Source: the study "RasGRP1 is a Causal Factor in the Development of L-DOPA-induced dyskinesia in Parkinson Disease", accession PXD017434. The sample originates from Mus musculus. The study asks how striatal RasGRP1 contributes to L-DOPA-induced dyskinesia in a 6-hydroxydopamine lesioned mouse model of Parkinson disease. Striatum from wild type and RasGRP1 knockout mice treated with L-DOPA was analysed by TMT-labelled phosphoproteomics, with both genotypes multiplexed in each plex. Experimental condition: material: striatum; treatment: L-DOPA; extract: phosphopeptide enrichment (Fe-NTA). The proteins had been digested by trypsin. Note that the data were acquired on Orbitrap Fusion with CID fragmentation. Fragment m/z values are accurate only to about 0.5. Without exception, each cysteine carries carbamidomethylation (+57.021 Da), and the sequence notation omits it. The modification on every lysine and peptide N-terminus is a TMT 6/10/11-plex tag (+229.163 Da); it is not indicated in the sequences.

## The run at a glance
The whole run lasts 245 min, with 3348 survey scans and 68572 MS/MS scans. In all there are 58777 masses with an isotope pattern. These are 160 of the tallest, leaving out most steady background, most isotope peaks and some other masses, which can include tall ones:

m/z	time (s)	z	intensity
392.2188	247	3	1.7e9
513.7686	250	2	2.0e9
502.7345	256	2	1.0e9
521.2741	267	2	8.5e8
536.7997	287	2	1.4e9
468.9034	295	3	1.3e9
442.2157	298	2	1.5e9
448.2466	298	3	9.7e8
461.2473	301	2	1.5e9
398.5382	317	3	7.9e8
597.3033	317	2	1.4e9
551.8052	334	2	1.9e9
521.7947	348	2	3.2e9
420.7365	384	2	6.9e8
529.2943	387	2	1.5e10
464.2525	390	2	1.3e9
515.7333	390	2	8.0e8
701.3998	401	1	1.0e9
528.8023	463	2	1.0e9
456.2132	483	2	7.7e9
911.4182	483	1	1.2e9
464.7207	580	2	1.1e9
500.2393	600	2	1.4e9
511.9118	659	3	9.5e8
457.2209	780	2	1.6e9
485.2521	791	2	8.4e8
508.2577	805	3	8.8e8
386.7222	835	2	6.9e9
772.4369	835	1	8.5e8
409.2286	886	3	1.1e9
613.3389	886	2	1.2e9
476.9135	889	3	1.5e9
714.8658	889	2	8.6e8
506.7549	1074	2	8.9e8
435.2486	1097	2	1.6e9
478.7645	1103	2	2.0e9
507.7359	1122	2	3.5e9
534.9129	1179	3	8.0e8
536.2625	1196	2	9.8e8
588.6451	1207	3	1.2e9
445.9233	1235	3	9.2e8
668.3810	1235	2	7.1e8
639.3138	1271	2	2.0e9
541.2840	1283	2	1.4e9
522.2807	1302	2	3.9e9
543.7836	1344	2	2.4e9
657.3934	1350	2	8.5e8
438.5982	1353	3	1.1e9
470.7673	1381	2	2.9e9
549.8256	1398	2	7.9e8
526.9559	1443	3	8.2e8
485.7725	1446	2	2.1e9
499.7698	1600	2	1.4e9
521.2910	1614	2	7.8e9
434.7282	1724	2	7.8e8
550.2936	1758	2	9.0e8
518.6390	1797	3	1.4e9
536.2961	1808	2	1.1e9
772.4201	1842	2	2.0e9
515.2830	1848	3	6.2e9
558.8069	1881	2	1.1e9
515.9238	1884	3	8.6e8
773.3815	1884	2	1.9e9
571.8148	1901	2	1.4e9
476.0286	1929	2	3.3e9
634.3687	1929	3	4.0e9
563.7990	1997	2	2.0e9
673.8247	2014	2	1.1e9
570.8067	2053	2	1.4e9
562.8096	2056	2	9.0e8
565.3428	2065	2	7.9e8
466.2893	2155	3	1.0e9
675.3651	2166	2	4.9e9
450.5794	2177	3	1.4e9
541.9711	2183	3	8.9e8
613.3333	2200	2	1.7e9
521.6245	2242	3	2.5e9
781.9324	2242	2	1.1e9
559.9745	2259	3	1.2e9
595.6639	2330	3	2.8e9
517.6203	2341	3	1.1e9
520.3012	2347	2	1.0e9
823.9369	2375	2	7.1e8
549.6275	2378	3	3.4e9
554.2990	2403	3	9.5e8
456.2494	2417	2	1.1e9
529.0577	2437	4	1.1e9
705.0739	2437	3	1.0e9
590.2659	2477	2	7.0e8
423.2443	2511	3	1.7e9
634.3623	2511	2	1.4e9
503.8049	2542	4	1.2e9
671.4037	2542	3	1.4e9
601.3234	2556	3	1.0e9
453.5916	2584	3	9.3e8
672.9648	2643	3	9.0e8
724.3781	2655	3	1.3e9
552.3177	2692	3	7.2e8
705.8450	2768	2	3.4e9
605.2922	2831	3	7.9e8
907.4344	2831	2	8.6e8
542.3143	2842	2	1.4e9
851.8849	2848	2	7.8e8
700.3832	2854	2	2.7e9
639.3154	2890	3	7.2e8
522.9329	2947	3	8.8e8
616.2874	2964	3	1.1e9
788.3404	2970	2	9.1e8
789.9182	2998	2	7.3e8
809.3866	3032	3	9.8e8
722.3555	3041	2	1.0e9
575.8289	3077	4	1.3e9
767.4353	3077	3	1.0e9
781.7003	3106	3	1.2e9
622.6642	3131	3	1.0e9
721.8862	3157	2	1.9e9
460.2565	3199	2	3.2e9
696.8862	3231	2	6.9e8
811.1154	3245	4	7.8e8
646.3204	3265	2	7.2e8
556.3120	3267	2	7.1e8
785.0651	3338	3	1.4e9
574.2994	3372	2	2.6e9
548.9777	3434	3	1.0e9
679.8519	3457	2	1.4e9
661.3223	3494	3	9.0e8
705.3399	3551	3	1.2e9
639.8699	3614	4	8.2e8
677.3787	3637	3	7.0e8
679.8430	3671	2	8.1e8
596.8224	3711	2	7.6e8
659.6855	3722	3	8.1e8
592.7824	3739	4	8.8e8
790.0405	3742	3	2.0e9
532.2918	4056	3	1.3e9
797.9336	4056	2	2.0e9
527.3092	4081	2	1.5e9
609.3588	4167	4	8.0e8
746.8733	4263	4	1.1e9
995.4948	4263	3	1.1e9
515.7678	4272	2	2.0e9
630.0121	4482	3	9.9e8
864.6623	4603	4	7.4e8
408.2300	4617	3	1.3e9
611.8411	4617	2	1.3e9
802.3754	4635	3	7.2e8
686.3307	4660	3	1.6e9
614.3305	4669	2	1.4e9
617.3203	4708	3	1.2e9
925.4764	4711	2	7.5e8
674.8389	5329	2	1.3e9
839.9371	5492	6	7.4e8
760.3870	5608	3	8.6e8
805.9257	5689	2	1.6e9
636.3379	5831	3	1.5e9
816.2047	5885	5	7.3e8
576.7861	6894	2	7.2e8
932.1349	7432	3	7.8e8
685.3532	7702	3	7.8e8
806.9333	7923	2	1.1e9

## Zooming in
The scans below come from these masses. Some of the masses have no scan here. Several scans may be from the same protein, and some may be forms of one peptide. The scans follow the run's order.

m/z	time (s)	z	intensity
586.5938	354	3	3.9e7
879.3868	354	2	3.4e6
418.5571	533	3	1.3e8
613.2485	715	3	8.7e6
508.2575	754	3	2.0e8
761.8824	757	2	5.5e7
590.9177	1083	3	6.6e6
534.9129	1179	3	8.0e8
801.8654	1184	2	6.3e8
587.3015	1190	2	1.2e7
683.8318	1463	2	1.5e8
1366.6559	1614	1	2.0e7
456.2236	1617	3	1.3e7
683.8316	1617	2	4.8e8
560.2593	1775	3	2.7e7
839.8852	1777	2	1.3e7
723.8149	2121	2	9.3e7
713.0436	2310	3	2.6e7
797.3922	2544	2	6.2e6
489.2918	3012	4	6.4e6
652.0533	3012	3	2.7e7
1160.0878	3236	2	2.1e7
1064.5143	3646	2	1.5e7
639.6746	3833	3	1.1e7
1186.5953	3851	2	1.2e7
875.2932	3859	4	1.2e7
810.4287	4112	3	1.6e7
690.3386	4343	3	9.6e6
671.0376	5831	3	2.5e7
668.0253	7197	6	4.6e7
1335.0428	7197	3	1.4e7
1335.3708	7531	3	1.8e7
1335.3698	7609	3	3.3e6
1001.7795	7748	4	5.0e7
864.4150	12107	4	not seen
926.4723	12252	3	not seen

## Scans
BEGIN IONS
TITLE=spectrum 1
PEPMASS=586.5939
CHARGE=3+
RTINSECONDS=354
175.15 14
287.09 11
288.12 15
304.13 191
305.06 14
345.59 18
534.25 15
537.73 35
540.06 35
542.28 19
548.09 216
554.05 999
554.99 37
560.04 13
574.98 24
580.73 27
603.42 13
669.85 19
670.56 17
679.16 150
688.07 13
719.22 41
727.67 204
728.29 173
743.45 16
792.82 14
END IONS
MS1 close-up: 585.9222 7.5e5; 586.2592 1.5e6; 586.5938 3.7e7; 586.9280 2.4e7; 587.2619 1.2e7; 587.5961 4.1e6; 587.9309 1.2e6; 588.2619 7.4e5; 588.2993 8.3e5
Annotation: 304.13 -> y2 +ER, 727.67 -> b10++, 679.16 -> b10-H3PO4++, 554.05 -> p-H3PO4+++, 580.73 -> p-H2O+++
Proposed sequence: RS(ph)PSSEDDRDER [fairly high] / RSPSS(ph)EDDRDER [very low]

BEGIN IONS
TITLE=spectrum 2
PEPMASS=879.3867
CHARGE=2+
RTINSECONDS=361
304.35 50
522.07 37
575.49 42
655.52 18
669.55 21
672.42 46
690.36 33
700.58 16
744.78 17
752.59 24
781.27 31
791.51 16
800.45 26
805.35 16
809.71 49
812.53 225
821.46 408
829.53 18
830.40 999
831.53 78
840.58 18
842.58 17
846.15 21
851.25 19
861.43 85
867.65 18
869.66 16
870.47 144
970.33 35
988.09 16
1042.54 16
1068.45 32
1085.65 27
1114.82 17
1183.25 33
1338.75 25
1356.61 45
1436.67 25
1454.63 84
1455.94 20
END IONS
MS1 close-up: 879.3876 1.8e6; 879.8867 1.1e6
Annotation: 304.35 -> y2 +ER, 575.49 -> y4 +RD, 690.36 -> y5 +D, 1068.45 -> b7, 1454.63 -> b10 +DRD, 672.42 -> y5-H2O, 970.33 -> b7-H3PO4, 1085.65 -> b8-H3PO4, 1356.61 -> b10-H3PO4, 1436.67 -> b10-H2O, 830.40 -> p-H3PO4++, 870.47 -> p-H2O++
Proposed sequence: RS(ph)PSSEDDRDER [low] / RSPSS(ph)EDDRDER [very low] / RSPS(ph)SEDDRDER [very low]

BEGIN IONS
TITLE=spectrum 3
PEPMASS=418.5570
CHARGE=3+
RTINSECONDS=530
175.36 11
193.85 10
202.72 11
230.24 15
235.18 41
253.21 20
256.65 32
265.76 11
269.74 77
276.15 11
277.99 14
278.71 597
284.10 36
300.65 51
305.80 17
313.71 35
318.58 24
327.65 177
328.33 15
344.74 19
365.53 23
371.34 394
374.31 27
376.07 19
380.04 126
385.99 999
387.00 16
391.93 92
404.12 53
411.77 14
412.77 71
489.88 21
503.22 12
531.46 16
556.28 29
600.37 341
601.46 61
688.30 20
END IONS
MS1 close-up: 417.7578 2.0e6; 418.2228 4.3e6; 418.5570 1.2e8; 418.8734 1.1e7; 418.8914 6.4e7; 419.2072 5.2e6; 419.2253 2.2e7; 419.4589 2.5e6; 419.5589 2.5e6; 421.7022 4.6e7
Annotation: 404.12 -> y3 +QTR, 600.37 -> y5 +PV, 300.65 -> y5++, 489.88 -> b6++, 556.28 -> b3-H3PO4, 278.71 -> b3-H3PO4++, 327.65 -> b3++ or b4-H3PO4++, 385.99 -> p-H3PO4+++, 412.77 -> p-H2O+++, 601.46 -> y5 M+1
Proposed sequence: RTS(ph)PVQTR [low] / RT(ph)SPVQTR [low]

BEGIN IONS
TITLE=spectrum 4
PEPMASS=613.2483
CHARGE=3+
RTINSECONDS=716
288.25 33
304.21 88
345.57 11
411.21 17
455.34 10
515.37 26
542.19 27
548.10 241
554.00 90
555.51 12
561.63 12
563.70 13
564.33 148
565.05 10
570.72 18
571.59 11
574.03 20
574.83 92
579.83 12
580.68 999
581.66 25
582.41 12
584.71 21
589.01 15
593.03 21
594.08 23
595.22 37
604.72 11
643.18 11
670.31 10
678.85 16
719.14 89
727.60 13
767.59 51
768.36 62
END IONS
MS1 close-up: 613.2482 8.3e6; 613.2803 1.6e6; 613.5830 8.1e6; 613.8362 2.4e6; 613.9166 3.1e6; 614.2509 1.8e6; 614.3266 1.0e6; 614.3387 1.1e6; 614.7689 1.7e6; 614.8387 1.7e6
Annotation: 304.21 -> y2 +ER, 288.25 -> y4++ +RD, 574.83 -> b7++, 542.19 -> y8-H2O++, 719.14 -> b10-H3PO4++, 580.68 -> p-H3PO4+++
Proposed sequence: RS(ph)PSS(ph)EDDRDER [low] / RS(ph)PS(ph)SEDDRDER [very low]

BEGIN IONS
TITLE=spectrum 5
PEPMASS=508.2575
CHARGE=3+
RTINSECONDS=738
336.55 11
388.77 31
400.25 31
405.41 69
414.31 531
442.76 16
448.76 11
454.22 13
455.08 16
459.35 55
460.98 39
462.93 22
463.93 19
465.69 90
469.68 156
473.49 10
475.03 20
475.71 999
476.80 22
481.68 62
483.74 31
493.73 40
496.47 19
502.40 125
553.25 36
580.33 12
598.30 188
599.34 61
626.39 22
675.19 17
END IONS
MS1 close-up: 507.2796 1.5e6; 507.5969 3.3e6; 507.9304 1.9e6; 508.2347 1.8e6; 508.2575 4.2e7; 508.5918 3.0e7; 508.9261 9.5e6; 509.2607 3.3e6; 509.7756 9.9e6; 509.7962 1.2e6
Annotation: 400.25 -> y3 +PQR, 598.30 -> y5 +PT, 414.31 -> b6-H3PO4++, 462.93 -> b7-H3PO4++, 475.71 -> p-H3PO4+++, 502.40 -> p-H2O+++, 599.34 -> y5 M+1
Proposed sequence: RSPTSS(ph)PTPQR [fairly high] / RSPTS(ph)SPTPQR [very low]

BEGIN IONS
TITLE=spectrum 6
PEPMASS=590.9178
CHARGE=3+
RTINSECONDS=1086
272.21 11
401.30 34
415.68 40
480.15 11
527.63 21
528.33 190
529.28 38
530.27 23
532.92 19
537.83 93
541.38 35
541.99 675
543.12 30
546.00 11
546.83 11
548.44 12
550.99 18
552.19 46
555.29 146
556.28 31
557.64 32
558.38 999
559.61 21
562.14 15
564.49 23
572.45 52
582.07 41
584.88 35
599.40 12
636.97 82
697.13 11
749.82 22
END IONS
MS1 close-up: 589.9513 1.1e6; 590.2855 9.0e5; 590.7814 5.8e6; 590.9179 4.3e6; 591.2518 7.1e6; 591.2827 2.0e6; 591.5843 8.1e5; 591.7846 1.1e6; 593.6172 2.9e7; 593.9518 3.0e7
Annotation: 401.30 -> y3 +PER, 564.49 -> y9++, 415.68 -> b5++, 537.83 -> b7++ +ED, 555.29 -> y9-H2O++, 572.45 -> b8-H3PO4++, 636.97 -> b9-H3PO4++, 749.82 -> b11-H3PO4++, 558.38 -> p-H3PO4+++
Proposed sequence: EREADEDS(ph)EPER [high]

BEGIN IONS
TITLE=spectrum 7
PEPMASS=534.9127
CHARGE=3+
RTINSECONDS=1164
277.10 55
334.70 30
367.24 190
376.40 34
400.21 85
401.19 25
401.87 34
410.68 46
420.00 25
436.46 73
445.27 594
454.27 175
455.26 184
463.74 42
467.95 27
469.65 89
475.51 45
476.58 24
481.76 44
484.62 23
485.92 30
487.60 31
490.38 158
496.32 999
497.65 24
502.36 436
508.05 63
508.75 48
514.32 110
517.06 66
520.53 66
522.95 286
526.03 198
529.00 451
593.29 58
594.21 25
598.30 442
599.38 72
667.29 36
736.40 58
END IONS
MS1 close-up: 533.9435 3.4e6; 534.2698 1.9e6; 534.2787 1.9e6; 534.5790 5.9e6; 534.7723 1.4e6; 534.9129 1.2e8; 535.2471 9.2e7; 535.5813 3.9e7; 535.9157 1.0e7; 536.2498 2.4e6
Annotation: 400.21 -> y3 +PQR, 598.30 -> y5 +PT, 526.03 -> y9++, 667.29 -> y6-H3PO4, 455.26 -> b2-H3PO4, 454.27 -> b6-H3PO4++, 502.36 -> p-H3PO4+++, 529.00 -> p-H2O+++, 401.19 -> y3 M+1, 599.38 -> y5 M+1
Proposed sequence: RS(ph)PTSS(ph)PTPQR [low] / RS(ph)PTS(ph)SPTPQR [very low] / RS(ph)PT(ph)SSPTPQR [very low]

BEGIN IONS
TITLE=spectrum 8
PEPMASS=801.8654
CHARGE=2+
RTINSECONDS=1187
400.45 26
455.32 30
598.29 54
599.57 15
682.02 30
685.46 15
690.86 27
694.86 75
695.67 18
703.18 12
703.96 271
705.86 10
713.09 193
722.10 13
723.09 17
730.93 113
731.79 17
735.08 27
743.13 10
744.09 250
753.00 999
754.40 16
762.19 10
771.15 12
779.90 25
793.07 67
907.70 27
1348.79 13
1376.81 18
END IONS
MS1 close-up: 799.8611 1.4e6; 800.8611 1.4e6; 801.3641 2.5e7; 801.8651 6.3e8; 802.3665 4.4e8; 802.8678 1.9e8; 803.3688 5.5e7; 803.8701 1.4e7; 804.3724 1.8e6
Annotation: 400.45 -> y3 +PQR, 598.29 -> y5 +PT, 754.40 -> y7-H3PO4, 455.32 -> b2-H3PO4, 907.70 -> b6-H3PO4, 753.00 -> p-H3PO4++, 793.07 -> p-H2O++
Proposed sequence: RS(ph)PTS(ph)SPTPQR [low] / RS(ph)PTSS(ph)PTPQR [low] / RS(ph)PT(ph)SSPTPQR [very low]

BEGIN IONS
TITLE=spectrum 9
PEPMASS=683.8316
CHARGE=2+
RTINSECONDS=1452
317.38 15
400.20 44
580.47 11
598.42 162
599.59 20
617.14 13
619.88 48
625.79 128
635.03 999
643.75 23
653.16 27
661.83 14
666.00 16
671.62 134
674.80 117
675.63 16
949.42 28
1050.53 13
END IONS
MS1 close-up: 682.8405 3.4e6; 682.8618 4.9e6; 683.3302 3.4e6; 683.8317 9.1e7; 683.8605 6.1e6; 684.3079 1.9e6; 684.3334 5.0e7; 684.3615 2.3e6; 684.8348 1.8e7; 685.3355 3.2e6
Annotation: 400.20 -> y3 +PQR, 598.42 -> y5 +PT, 671.62 -> b5-H3PO4, 949.42 -> b7-H2O, 635.03 -> p-H3PO4++, 674.80 -> p-H2O++, 599.59 -> y5 M+1
Proposed sequence: SPTSS(ph)PTPQR [medium] / SPTS(ph)SPTPQR [very low] / SPT(ph)SSPTPQR [very low]

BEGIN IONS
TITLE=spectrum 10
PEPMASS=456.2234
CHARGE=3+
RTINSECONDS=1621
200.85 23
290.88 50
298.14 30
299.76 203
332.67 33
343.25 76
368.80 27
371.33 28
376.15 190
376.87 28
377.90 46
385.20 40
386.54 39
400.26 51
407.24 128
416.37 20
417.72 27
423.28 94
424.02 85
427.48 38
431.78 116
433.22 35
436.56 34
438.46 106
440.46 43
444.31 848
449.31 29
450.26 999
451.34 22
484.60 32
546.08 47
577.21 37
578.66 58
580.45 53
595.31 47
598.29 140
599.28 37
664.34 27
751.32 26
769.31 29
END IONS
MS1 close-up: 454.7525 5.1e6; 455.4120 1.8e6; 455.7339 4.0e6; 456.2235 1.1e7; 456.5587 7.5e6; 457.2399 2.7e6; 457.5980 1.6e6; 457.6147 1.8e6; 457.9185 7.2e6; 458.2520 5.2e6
Annotation: 400.26 -> y3 +PQR, 598.29 -> y5 +PT, 299.76 -> y5++, 343.25 -> y6++ +S, 595.31 -> b3 +S(ph)PT, 769.31 -> b5 +SS, 664.34 -> b4-H2O, 376.15 -> b5-H2O++, 424.02 -> p-H3PO4+++, 450.26 -> p-H2O+++, 599.28 -> y5 M+1
Proposed sequence: S(ph)PTSSPTPQR [fairly high]

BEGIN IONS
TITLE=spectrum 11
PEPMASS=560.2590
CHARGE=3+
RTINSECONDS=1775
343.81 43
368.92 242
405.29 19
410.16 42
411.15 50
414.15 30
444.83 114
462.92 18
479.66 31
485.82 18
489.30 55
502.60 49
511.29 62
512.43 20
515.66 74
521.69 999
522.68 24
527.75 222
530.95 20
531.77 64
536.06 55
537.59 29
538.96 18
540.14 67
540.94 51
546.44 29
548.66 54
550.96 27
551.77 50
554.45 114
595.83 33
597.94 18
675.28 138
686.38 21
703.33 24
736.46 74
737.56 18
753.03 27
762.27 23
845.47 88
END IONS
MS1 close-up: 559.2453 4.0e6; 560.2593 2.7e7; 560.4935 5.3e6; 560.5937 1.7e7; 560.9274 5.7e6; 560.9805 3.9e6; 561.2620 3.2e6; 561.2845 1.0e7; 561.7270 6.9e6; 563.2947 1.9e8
Annotation: 411.15 -> y3 +HVR, 736.46 -> y6 +PVE, 368.92 -> y6++, 595.83 -> y10++, 489.30 -> b3 +SGD, 675.28 -> b5 +GE, 762.27 -> b6 +S, 703.33 -> b11++, 753.03 -> b12++ +V, 845.47 -> b7-H3PO4, 521.69 -> b9-H3PO4++, 527.75 -> p-H3PO4+++, 554.45 -> p-H2O+++, 737.56 -> y6 M+1
Proposed sequence: SGDGEST(ph)PVEHVR [fairly high]

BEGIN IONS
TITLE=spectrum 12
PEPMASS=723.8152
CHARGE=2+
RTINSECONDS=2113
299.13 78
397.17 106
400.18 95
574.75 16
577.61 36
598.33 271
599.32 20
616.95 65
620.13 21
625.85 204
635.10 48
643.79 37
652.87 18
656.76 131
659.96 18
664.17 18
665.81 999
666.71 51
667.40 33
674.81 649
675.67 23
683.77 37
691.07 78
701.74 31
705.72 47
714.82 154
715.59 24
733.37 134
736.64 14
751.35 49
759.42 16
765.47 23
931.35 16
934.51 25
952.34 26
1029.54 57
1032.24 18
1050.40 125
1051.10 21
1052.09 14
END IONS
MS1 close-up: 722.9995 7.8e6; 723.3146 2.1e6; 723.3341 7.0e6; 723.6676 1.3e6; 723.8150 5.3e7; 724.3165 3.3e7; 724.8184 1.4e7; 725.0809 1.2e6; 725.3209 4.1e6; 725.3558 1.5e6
Annotation: 400.18 -> y3 +PQR, 598.33 -> y5 +PT, 765.47 -> y6 +S(ph), 1050.40 -> y9 +PTS, 397.17 -> b1 +S(ph), 667.40 -> y6-H3PO4, 952.34 -> y9-H3PO4, 751.35 -> b5-H3PO4, 1029.54 -> b7-H2O, 674.81 -> p-H3PO4++, 714.82 -> p-H2O++, 599.32 -> y5 M+1
Proposed sequence: S(ph)PTSS(ph)PTPQR [medium]

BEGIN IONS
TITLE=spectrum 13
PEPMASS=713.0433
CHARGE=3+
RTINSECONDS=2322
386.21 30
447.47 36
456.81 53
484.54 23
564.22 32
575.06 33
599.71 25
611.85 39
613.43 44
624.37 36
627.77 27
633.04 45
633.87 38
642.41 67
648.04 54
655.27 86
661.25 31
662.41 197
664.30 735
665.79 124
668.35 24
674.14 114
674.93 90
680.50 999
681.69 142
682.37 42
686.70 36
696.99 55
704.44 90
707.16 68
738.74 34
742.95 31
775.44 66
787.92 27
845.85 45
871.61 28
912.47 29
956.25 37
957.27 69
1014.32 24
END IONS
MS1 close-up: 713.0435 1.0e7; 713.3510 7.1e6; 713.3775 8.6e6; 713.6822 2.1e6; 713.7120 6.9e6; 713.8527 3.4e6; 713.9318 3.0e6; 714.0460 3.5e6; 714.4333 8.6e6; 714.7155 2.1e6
Annotation: 447.47 -> y2 +AK, 662.41 -> y4 +SQ, 775.44 -> y5 +L, 912.47 -> y6 +H, 386.21 -> b1 +R, 613.43 -> b8++, 633.04 -> b9-H3PO4++, 680.50 -> p-H3PO4+++
Proposed sequence: RTS(ph)TQENVHLSQAK [low] / RT(ph)STQENVHLSQAK [very low] / RTST(ph)QENVHLSQAK [very low]

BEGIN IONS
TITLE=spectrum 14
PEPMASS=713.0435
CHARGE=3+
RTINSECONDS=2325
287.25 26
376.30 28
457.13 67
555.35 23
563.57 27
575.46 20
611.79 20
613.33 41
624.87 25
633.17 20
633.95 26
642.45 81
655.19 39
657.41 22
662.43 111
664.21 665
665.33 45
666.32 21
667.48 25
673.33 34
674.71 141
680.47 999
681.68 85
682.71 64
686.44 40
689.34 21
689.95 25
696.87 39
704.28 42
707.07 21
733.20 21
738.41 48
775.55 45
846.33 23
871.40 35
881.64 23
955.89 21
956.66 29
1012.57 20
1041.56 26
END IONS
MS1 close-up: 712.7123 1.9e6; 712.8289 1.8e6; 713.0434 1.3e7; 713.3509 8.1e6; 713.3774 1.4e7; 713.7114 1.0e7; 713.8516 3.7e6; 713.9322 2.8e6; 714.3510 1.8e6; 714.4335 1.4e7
Annotation: 376.30 -> y1 +K, 575.46 -> y3 +QA, 662.43 -> y4 +S, 775.55 -> y5 +L, 1012.57 -> b6, 613.33 -> b8++ +NV, 881.64 -> b13++, 657.41 -> b4-H3PO4, 633.17 -> b9-H3PO4++, 689.34 -> b10-H3PO4++, 733.20 -> b11-H3PO4++, 680.47 -> p-H3PO4+++
Proposed sequence: RTS(ph)TQENVHLSQAK [low] / RTST(ph)QENVHLSQAK [very low] / RT(ph)STQENVHLSQAK [very low]

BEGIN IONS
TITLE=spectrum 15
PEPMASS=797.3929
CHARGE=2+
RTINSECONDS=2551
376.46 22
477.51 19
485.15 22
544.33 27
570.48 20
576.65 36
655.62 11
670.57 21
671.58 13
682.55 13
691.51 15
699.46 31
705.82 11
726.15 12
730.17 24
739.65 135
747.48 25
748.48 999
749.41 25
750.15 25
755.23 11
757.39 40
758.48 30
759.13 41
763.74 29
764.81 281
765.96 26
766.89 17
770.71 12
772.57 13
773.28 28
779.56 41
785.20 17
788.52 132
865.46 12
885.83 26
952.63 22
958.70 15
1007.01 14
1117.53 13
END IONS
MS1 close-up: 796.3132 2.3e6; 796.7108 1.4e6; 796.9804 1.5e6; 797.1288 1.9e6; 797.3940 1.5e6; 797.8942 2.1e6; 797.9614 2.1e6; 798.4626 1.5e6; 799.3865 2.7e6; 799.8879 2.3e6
Annotation: 376.46 -> y1 +K, 576.65 -> y3 +VT, 952.63 -> y7, 544.33 -> b4-H3PO4, 748.48 -> p-H3PO4++, 788.52 -> p-H2O++
Proposed sequence: TSGS(ph)SSSDVTK [very low] / TS(ph)GSSSSDVTK [very low] / T(ph)SGSSSSDVTK [very low]

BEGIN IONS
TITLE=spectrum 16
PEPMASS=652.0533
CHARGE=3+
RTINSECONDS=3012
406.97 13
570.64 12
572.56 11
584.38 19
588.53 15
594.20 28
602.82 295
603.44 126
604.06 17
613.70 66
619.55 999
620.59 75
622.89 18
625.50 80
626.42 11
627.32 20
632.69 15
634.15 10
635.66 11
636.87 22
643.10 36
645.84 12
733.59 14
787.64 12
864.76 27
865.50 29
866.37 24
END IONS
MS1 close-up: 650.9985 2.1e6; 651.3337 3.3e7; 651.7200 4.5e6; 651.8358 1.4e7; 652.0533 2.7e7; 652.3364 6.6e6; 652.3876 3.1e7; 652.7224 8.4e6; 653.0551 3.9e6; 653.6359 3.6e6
Annotation: 619.55 -> p-H3PO4+++
Proposed sequence: RKS(ph)QEAQVLK [high]

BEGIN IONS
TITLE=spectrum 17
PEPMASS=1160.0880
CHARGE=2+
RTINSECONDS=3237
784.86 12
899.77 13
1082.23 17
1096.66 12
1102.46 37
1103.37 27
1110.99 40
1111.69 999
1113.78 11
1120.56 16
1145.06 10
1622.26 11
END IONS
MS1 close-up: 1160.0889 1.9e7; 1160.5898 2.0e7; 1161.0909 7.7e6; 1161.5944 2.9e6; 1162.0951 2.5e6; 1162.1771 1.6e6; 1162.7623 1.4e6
Annotation: -
Proposed sequence: NEKS(ph)EEEQSSASVK [very low] / NEKSEEEQSS(ph)ASVK [very low] / NEKSEEEQSSAS(ph)VK [very low] / NEKSEEEQS(ph)SASVK [very low]

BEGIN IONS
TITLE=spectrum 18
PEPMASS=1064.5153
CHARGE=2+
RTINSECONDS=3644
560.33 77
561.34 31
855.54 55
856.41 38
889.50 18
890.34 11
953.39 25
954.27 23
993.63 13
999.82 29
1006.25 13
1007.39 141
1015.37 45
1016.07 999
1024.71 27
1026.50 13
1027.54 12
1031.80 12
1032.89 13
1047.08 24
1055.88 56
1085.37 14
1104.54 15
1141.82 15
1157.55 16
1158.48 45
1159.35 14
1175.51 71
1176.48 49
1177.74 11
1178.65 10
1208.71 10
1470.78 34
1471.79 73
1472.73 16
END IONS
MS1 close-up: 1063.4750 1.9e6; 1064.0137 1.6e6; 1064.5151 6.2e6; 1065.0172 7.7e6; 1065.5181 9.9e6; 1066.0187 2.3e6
Annotation: 560.33 -> y3 +PSK, 856.41 -> y5 +ES(ph), 953.39 -> y6 +P, 889.50 -> b6, 1104.54 -> b8 +NT, 1175.51 -> b9 +A, 855.54 -> y6-H3PO4, 1007.39 -> y7-NH3, 1027.54 -> y8-H3PO4, 1157.55 -> b9-H2O, 1158.48 -> b9-NH3, 1470.78 -> b12-H3PO4, 561.34 -> y3 M+1, 890.34 -> b6 M+1, 1159.35 -> b9-NH3 M+1, 1176.48 -> b9 M+1
Proposed sequence: EQSESVNTAPES(ph)PSK [fairly high]

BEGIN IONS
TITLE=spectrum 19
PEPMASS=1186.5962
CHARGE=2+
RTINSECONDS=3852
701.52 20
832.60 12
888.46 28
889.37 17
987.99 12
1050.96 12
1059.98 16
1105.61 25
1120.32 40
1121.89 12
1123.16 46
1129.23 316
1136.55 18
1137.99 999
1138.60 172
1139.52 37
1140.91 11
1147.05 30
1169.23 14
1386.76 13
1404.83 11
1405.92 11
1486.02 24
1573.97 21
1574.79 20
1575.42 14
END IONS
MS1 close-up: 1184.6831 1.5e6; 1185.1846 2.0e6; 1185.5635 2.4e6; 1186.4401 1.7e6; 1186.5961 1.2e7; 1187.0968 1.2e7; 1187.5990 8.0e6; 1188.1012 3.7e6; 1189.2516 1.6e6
Annotation: 888.46 -> y10, 1573.97 -> y14, 701.52 -> b5-H3PO4, 1386.76 -> b9-H3PO4, 1137.99 -> p-H3PO4++, 889.37 -> y10 M+1, 1574.79 -> y14 M+1
Proposed sequence: ASS(ph)EDTLNKPGSASSGVAR [very low] / AS(ph)SEDTLNKPGSASSGVAR [very low]

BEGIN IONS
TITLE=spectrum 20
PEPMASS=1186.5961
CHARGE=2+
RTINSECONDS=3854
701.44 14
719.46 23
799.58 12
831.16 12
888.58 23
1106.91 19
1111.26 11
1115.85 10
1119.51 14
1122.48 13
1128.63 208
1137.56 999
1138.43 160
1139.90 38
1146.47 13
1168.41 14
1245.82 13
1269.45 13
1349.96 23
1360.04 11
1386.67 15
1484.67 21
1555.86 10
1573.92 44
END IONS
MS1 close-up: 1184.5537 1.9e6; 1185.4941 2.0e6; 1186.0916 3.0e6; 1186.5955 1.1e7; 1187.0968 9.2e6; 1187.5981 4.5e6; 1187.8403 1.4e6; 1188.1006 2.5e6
Annotation: 888.58 -> y10, 1573.92 -> y14, 1484.67 -> b9, 701.44 -> b5-H3PO4, 1137.56 -> p-H3PO4++
Proposed sequence: ASS(ph)EDTLNKPGSASSGVAR [very low] / AS(ph)SEDTLNKPGSASSGVAR [very low]

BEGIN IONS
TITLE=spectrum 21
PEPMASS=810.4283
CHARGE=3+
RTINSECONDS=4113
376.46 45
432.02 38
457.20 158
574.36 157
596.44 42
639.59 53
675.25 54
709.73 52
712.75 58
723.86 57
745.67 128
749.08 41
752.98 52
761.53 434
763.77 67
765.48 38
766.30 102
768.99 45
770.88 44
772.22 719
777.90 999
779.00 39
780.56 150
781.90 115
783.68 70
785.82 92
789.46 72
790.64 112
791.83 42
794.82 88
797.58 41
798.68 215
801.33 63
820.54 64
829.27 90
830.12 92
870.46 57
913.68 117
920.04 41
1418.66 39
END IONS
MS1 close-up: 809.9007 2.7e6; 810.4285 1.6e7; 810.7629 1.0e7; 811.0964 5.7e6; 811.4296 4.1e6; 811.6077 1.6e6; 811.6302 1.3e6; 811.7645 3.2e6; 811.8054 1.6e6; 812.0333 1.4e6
Annotation: 574.36 -> y3 +PTK, 675.25 -> y4 +T, 1418.66 -> y11, 709.73 -> y11++, 457.20 -> b5-H3PO4++, 723.86 -> b10-H3PO4++, 780.56 -> b11-H3PO4++, 772.22 -> y5 or b10++, 829.27 -> b11++ or b12-H3PO4++, 913.68 -> b5-H3PO4 or y15-NH3++, 777.90 -> p-H3PO4+++
Proposed sequence: KLGSS(ph)PTSSCNPTPTK [medium] / KLGS(ph)SPTSSCNPTPTK [very low]

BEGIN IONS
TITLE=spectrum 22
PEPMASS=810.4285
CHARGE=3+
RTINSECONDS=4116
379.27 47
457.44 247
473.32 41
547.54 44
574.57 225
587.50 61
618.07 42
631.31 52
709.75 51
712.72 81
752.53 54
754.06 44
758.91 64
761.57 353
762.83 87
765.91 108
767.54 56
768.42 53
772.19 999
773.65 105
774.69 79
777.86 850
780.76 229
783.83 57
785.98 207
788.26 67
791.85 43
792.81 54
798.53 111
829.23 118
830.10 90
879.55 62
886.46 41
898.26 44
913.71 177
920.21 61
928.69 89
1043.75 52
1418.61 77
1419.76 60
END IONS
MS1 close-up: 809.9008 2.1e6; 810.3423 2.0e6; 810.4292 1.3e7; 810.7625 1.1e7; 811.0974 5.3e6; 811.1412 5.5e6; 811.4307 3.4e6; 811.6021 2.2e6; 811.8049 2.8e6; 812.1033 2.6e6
Annotation: 574.57 -> y3 +PTK, 886.46 -> y6 +NPT, 1418.61 -> y11, 709.75 -> y11++, 587.50 -> b1 +K, 379.27 -> b3++ +LG, 928.69 -> b13++, 457.44 -> b5-H3PO4++, 780.76 -> b11-H3PO4++, 879.55 -> b13-H3PO4++, 772.19 -> b10++ or y5, 829.23 -> b12-H3PO4++ or b11++, 913.71 -> b5-H3PO4 or y15-NH3++, 777.86 -> p-H3PO4+++, 1419.76 -> y11 M+1
Proposed sequence: KLGSS(ph)PTSSCNPTPTK [medium] / KLGS(ph)SPTSSCNPTPTK [very low]

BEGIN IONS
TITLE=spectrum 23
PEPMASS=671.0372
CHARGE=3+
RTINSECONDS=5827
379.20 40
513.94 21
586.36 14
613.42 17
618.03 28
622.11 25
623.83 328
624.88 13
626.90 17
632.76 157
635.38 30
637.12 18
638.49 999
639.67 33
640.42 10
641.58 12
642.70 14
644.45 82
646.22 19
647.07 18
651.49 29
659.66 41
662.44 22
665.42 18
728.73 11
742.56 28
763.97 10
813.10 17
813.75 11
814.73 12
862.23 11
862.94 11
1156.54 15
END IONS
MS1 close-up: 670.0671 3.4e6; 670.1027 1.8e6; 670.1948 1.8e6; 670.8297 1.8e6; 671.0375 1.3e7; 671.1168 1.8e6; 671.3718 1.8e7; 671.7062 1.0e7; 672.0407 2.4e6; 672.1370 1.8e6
Annotation: 742.56 -> y6, 662.44 -> y11++, 513.94 -> b5++, 635.38 -> b7++ +QD, 379.20 -> b3-H3PO4++, 638.49 -> p-H3PO4+++
Proposed sequence: KTS(ph)GNQDEILVIR [medium] / KT(ph)SGNQDEILVIR [very low]

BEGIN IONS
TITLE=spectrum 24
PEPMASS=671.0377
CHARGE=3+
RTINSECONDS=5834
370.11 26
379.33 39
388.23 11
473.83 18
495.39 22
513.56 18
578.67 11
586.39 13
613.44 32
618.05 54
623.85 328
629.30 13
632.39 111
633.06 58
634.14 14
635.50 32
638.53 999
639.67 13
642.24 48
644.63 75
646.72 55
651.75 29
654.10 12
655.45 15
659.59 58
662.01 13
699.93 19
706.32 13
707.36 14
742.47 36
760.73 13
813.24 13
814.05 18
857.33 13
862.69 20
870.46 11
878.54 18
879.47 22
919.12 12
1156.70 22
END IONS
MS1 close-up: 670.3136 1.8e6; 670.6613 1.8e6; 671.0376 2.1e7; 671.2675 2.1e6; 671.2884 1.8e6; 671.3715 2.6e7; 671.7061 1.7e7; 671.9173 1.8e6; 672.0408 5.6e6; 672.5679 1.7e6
Annotation: 742.47 -> y6, 1156.70 -> y10, 635.50 -> b7++, 370.11 -> y3-NH3, 379.33 -> b3-H3PO4++, 638.53 -> p-H3PO4+++
Proposed sequence: KTS(ph)GNQDEILVIR [medium] / KT(ph)SGNQDEILVIR [very low]

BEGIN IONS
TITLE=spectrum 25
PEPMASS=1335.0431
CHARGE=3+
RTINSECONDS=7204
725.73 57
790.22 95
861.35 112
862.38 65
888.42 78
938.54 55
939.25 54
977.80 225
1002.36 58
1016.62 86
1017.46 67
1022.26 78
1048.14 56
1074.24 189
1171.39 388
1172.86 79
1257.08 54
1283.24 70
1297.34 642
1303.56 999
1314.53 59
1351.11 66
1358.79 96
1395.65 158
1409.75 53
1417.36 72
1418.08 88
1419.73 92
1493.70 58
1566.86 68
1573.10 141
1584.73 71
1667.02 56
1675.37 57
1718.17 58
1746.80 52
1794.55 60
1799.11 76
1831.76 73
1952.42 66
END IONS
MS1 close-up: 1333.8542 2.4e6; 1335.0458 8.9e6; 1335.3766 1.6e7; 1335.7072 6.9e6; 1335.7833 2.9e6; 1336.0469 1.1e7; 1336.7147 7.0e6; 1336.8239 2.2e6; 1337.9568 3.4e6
Annotation: 790.22 -> y5, 861.35 -> y6 +A, 1566.86 -> y13, 1016.62 -> y18++, 1794.55 -> y30++, 1022.26 -> b15++, 977.80 -> b24+++ or b14-H2O++, 862.38 -> y6 M+1
Proposed sequence: ADPVLLNNHSNLKPAPTVPAAPSS(ph)PDATSEPK [low] / ADPVLLNNHSNLKPAPTVPAAPS(ph)SPDATSEPK [very low] / ADPVLLNNHS(ph)NLKPAPTVPAAPSSPDATSEPK [very low] / ADPVLLNNHSNLKPAPT(ph)VPAAPSSPDATSEPK [very low]

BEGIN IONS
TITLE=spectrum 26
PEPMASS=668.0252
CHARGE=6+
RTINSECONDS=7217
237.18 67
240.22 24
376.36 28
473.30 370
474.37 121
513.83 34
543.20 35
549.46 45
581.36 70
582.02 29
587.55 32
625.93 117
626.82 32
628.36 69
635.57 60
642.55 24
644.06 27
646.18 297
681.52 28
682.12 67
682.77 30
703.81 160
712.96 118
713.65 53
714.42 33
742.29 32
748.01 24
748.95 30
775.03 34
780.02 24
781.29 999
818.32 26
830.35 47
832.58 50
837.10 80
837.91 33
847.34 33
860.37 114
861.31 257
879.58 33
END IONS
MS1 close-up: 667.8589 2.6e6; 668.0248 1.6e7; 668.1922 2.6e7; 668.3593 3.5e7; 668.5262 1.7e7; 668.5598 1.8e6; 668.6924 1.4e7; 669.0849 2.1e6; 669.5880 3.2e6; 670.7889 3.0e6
Annotation: 376.36 -> y1 +K, 473.30 -> y2 +P, 712.96 -> y11++, 646.18 -> b10++, 861.31 -> y6 or y21-H2O+++, 474.37 -> y2 M+1
Proposed sequence: ADPVLLNNHSNLKPAPTVPAAPSS(ph)PDATSEPK [medium] / ADPVLLNNHSNLKPAPTVPAAPS(ph)SPDATSEPK [very low]

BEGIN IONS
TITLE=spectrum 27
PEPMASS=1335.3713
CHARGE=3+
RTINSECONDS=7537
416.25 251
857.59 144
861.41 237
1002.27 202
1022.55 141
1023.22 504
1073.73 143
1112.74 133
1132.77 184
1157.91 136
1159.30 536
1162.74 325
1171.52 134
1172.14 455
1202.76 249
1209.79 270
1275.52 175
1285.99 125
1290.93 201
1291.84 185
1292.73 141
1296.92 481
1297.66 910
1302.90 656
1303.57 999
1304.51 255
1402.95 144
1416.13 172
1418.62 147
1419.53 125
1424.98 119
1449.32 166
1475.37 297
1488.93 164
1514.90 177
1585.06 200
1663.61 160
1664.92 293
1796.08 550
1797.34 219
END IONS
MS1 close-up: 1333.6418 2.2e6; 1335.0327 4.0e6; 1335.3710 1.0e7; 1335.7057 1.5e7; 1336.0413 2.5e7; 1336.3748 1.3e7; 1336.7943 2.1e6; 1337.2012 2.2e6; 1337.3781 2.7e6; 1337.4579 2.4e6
Annotation: 861.41 -> y6, 1073.73 -> y8 +PD, 1663.61 -> y14, 416.25 -> b2 +AD, 1022.55 -> b15++, 1171.52 -> b18++ +PTV, 1290.93 -> b21++ +PAA, 1514.90 -> b25++, 1664.92 -> y15-H3PO4, 1112.74 -> b17-H2O++, 1302.90 -> p-H3PO4+++
Proposed sequence: ADPVLLN(deam)NHSNLKPAPTVPAAPS(ph)SPDATSEPK [very low] / ADPVLLNN(deam)HSNLKPAPTVPAAPS(ph)SPDATSEPK [very low] / ADPVLLNNHSN(deam)LKPAPTVPAAPS(ph)SPDATSEPK [very low] / ADPVLLNNHSNLKPAPTVPAAPSS(ph)PDATSEPK selected as M+1 [very low]

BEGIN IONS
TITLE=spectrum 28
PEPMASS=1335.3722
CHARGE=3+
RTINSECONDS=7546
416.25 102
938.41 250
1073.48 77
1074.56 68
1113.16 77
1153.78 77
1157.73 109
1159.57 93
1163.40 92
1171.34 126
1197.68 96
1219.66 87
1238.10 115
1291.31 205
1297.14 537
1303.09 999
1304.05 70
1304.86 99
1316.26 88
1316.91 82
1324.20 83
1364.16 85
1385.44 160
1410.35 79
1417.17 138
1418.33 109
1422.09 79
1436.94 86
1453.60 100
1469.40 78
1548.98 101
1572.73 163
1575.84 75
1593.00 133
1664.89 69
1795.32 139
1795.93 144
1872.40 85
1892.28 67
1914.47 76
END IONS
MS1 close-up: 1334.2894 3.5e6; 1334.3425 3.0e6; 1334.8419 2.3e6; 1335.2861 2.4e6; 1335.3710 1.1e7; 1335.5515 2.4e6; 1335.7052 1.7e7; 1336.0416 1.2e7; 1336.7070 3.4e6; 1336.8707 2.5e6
Annotation: 1153.78 -> y8, 1469.40 -> y24++, 1795.32 -> y30++, 416.25 -> b2 +AD, 938.41 -> b13++, 1171.34 -> b18++, 1219.66 -> b19++ +P, 1664.89 -> y15-H3PO4, 1417.17 -> b24-H2O++, 1073.48 -> b28-H3PO4+++, 1303.09 -> p-H3PO4+++
Proposed sequence: ADPVLLNN(deam)HSNLKPAPTVPAAPSSPDAT(ph)SEPK [very low] / ADPVLLN(deam)NHSNLKPAPTVPAAPSSPDAT(ph)SEPK [very low] / ADPVLLNNHSNLKPAPTVPAAPSS(ph)PDATSEPK selected as M+1 [very low] / ADPVLLNNHSN(deam)LKPAPTVPAAPSSPDAT(ph)SEPK [very low]

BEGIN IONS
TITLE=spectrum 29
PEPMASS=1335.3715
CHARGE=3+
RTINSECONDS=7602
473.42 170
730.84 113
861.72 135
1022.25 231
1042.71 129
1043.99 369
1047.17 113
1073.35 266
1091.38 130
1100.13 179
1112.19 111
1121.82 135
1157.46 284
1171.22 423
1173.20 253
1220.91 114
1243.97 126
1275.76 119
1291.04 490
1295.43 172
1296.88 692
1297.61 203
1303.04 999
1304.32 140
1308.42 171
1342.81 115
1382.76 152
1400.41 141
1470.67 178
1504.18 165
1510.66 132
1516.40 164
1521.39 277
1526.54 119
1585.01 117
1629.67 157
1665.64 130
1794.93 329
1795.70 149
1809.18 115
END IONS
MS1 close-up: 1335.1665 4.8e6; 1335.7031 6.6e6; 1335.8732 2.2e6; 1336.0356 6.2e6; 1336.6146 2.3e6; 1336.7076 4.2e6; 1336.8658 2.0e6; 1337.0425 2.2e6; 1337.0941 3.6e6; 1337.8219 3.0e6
Annotation: 473.42 -> y2 +PK, 1243.97 -> y20++, 1526.54 -> y25++, 1794.93 -> y30++, 1121.82 -> b17++, 1171.22 -> b18++ +V, 1291.04 -> b21++ +PAA, 1382.76 -> b23++ +PS, 1308.42 -> y22-H3PO4++, 861.72 -> y6 or y21-NH3+++, 1073.35 -> y8 or b28-H3PO4+++, 1303.04 -> p-H3PO4+++
Proposed sequence: ADPVLLN(deam)NHSNLKPAPTVPAAPSS(ph)PDATSEPK [low] / ADPVLLNN(deam)HSNLKPAPTVPAAPSS(ph)PDATSEPK [very low] / ADPVLLNNHSN(deam)LKPAPTVPAAPSS(ph)PDATSEPK [very low]

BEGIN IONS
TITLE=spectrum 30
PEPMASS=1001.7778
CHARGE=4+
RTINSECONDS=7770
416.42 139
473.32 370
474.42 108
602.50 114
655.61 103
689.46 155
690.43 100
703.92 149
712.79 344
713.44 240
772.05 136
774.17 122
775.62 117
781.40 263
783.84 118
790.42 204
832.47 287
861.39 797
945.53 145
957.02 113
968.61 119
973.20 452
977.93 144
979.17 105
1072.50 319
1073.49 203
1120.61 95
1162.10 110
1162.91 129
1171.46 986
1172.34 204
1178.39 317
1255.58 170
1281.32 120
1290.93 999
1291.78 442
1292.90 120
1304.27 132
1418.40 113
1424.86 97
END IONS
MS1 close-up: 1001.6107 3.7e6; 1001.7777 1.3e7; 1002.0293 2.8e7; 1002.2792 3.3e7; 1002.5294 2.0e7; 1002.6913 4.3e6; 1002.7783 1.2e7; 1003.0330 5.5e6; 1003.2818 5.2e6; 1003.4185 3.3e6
Annotation: 473.32 -> y2 +PK, 602.50 -> y3 +E, 689.46 -> y4 +S, 790.42 -> y5 +T, 861.39 -> y6 +A, 1424.86 -> y11, 712.79 -> y11++, 832.47 -> y14++ +PAA, 416.42 -> b2 +AD, 1171.46 -> b18++, 781.40 -> b18+++, 1255.58 -> b20++ +PA, 1290.93 -> b21++ +A, 1072.50 -> b27+++, 1162.10 -> b18-H2O++, 783.84 -> y13++ or y14-H3PO4++, 474.42 -> y2 M+1
Proposed sequence: ADPVLLN(deam)NHSNLKPAPTVPAAPSS(ph)PDATSEPK [low] / ADPVLLNN(deam)HSNLKPAPTVPAAPSS(ph)PDATSEPK [very low] / ADPVLLNNHSN(deam)LKPAPTVPAAPSS(ph)PDATSEPK [very low]

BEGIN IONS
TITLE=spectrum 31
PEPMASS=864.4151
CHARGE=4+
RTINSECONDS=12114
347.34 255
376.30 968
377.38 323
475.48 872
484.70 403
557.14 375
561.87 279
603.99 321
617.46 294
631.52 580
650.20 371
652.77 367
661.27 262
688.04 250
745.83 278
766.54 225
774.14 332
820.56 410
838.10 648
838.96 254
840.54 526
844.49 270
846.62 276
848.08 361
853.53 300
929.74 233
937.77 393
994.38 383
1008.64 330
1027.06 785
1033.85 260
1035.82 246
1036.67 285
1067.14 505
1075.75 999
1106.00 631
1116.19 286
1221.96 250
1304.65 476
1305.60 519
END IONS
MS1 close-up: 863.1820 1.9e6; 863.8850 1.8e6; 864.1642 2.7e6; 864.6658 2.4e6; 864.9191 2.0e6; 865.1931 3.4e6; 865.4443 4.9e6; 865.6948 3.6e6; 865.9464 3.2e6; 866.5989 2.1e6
Annotation: 376.30 -> y1 +K, 557.14 -> y2 +T(ph), 1305.60 -> y10, 1075.75 -> b21++, 745.83 -> y20-H2O+++, 377.38 -> y1 M+1
Proposed sequence: SGDAAGQISDASGMSRPSGMGFASSTVGVT(ph)K [very low] / SGDAAGQISDASGMSRPSGMGFAS(ph)STVGVTK [very low] / SGDAAGQISDASGMSRPSGMGFASS(ph)TVGVTK [very low] / SGDAAGQISDASGMSRPSGMGFASST(ph)VGVTK [very low]

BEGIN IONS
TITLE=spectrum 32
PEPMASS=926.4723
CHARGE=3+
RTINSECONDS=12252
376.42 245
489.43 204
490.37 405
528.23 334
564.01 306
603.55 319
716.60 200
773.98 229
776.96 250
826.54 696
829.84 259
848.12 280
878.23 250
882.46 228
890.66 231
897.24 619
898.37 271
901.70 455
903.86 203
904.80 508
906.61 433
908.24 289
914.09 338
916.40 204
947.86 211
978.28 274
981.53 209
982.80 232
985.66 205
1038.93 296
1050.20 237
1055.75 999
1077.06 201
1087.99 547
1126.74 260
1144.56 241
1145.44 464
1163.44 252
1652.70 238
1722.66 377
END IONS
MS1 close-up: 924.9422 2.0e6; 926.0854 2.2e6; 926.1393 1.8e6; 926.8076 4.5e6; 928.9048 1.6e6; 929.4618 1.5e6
Annotation: 376.42 -> y1 +K, 490.37 -> y2 +N, 603.55 -> y3 +L, 716.60 -> y4 +I, 829.84 -> y5 +I, 1055.75 -> y7 +PE, 1126.74 -> y8 +A, 564.01 -> y8++, 1163.44 -> b7, 776.96 -> b10++ +PEY, 826.54 -> b11++ +V, 1722.66 -> b12 +A, 1087.99 -> b16++, 1144.56 -> b17++ +L, 878.23 -> y14-H3PO4++, 1145.44 -> b7-H2O, 901.70 -> b13-H2O++, 982.80 -> b15-H3PO4++, 489.43 -> a2, 1038.93 -> b16-H3PO4++ or y7-NH3
Proposed sequence: TWTFCGT(ph)PEYVAPEIILNK [very low] / TWTFCGTPEY(ph)VAPEIILNK [very low] / TWT(ph)FCGTPEYVAPEIILNK [very low] / T(ph)WTFCGTPEYVAPEIILNK [very low]

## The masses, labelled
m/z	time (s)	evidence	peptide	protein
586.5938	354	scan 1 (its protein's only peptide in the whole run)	RS(ph)PSSEDDRDER (site uncertain)	Katnb1 (rests on one peptide)
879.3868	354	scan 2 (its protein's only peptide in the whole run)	RS(ph)PSSEDDRDER (site uncertain)	Katnb1 (rests on one peptide)
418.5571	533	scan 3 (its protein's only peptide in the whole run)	RTS(ph)PVQTR (site uncertain)	Faf1 (rests on one peptide)
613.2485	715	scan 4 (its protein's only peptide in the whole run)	RS(ph)PSS(ph)EDDRDER (site uncertain)	Katnb1 (rests on one peptide)
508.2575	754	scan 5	RSPTSS(ph)PTPQR (site uncertain)	Dnm1
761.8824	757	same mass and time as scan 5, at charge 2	RSPTSS(ph)PTPQR (site uncertain)	Dnm1
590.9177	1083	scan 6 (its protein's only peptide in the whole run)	EREADEDS(ph)EPER	Usp39 (rests on one peptide)
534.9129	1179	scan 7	RS(ph)PTSS(ph)PTPQR (site uncertain)	Dnm1
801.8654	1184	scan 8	RS(ph)PTS(ph)SPTPQR (site uncertain)	Dnm1
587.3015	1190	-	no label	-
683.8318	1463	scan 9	SPTSS(ph)PTPQR (site uncertain)	Dnm1
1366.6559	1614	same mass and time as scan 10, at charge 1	S(ph)PTSSPTPQR	Dnm1
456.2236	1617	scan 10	S(ph)PTSSPTPQR	Dnm1
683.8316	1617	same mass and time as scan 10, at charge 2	S(ph)PTSSPTPQR	Dnm1
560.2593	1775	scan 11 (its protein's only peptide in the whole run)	SGDGEST(ph)PVEHVR	Cyfip1 (rests on one peptide)
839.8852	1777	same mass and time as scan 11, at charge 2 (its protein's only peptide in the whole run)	SGDGEST(ph)PVEHVR	Cyfip1 (rests on one peptide)
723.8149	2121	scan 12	S(ph)PTSS(ph)PTPQR (uncertain)	Dnm1, if the peptide is right
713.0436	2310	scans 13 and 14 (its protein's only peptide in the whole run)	RTS(ph)TQENVHLSQAK (site uncertain)	Mboat2 (rests on one peptide)
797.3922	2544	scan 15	TSGS(ph)SSSDVTK (only a guess)	Specc1, if the peptide is right
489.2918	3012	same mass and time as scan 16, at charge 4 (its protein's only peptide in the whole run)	RKS(ph)QEAQVLK	Stmn2 (rests on one peptide)
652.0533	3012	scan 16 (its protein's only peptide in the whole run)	RKS(ph)QEAQVLK	Stmn2 (rests on one peptide)
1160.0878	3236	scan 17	NEKS(ph)EEEQSSASVK (only a guess)	Hnrnpc, if the peptide is right
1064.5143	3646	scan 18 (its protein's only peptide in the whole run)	EQSESVNTAPES(ph)PSK	Brap (rests on one peptide)
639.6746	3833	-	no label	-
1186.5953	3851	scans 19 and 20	ASS(ph)EDTLNKPGSASSGVAR (only a guess)	Specc1, if the peptide is right
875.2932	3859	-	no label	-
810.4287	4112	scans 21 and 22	KLGSS(ph)PTSSCNPTPTK (site uncertain)	Specc1
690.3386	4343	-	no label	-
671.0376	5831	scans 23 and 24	KTS(ph)GNQDEILVIR (site uncertain)	Dnm1
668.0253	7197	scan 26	ADPVLLNNHSNLKPAPTVPAAPSS(ph)PDATSEPK (uncertain)	Cend1, if the peptide is right
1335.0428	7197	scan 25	ADPVLLNNHSNLKPAPTVPAAPSS(ph)PDATSEPK (site uncertain)	Cend1
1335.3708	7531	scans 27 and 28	ADPVLLN(deam)NHSNLKPAPTVPAAPS(ph)SPDATSEPK (modification uncertain)	Cend1
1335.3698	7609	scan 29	ADPVLLN(deam)NHSNLKPAPTVPAAPSS(ph)PDATSEPK (only a guess)	Cend1, if the peptide is right
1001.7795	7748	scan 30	ADPVLLN(deam)NHSNLKPAPTVPAAPSS(ph)PDATSEPK (uncertain)	Cend1
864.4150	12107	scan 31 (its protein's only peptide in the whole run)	SGDAAGQISDASGMSRPSGMGFASSTVGVT(ph)K (only a guess)	Wdr25, if the peptide is right (rests on one peptide)
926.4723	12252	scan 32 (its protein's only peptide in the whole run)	TWTFCGT(ph)PEYVAPEIILNK (site uncertain)	Prkg1 (rests on one peptide)

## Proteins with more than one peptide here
- Scans 5, 7, 8, 9, 10, 23 and 24: 3 peptides of Dynamin-1 (Dnm1, P39053). These scans cover residues 510-522 and 773-783 of its 867 residues. Scan 12 may belong here too.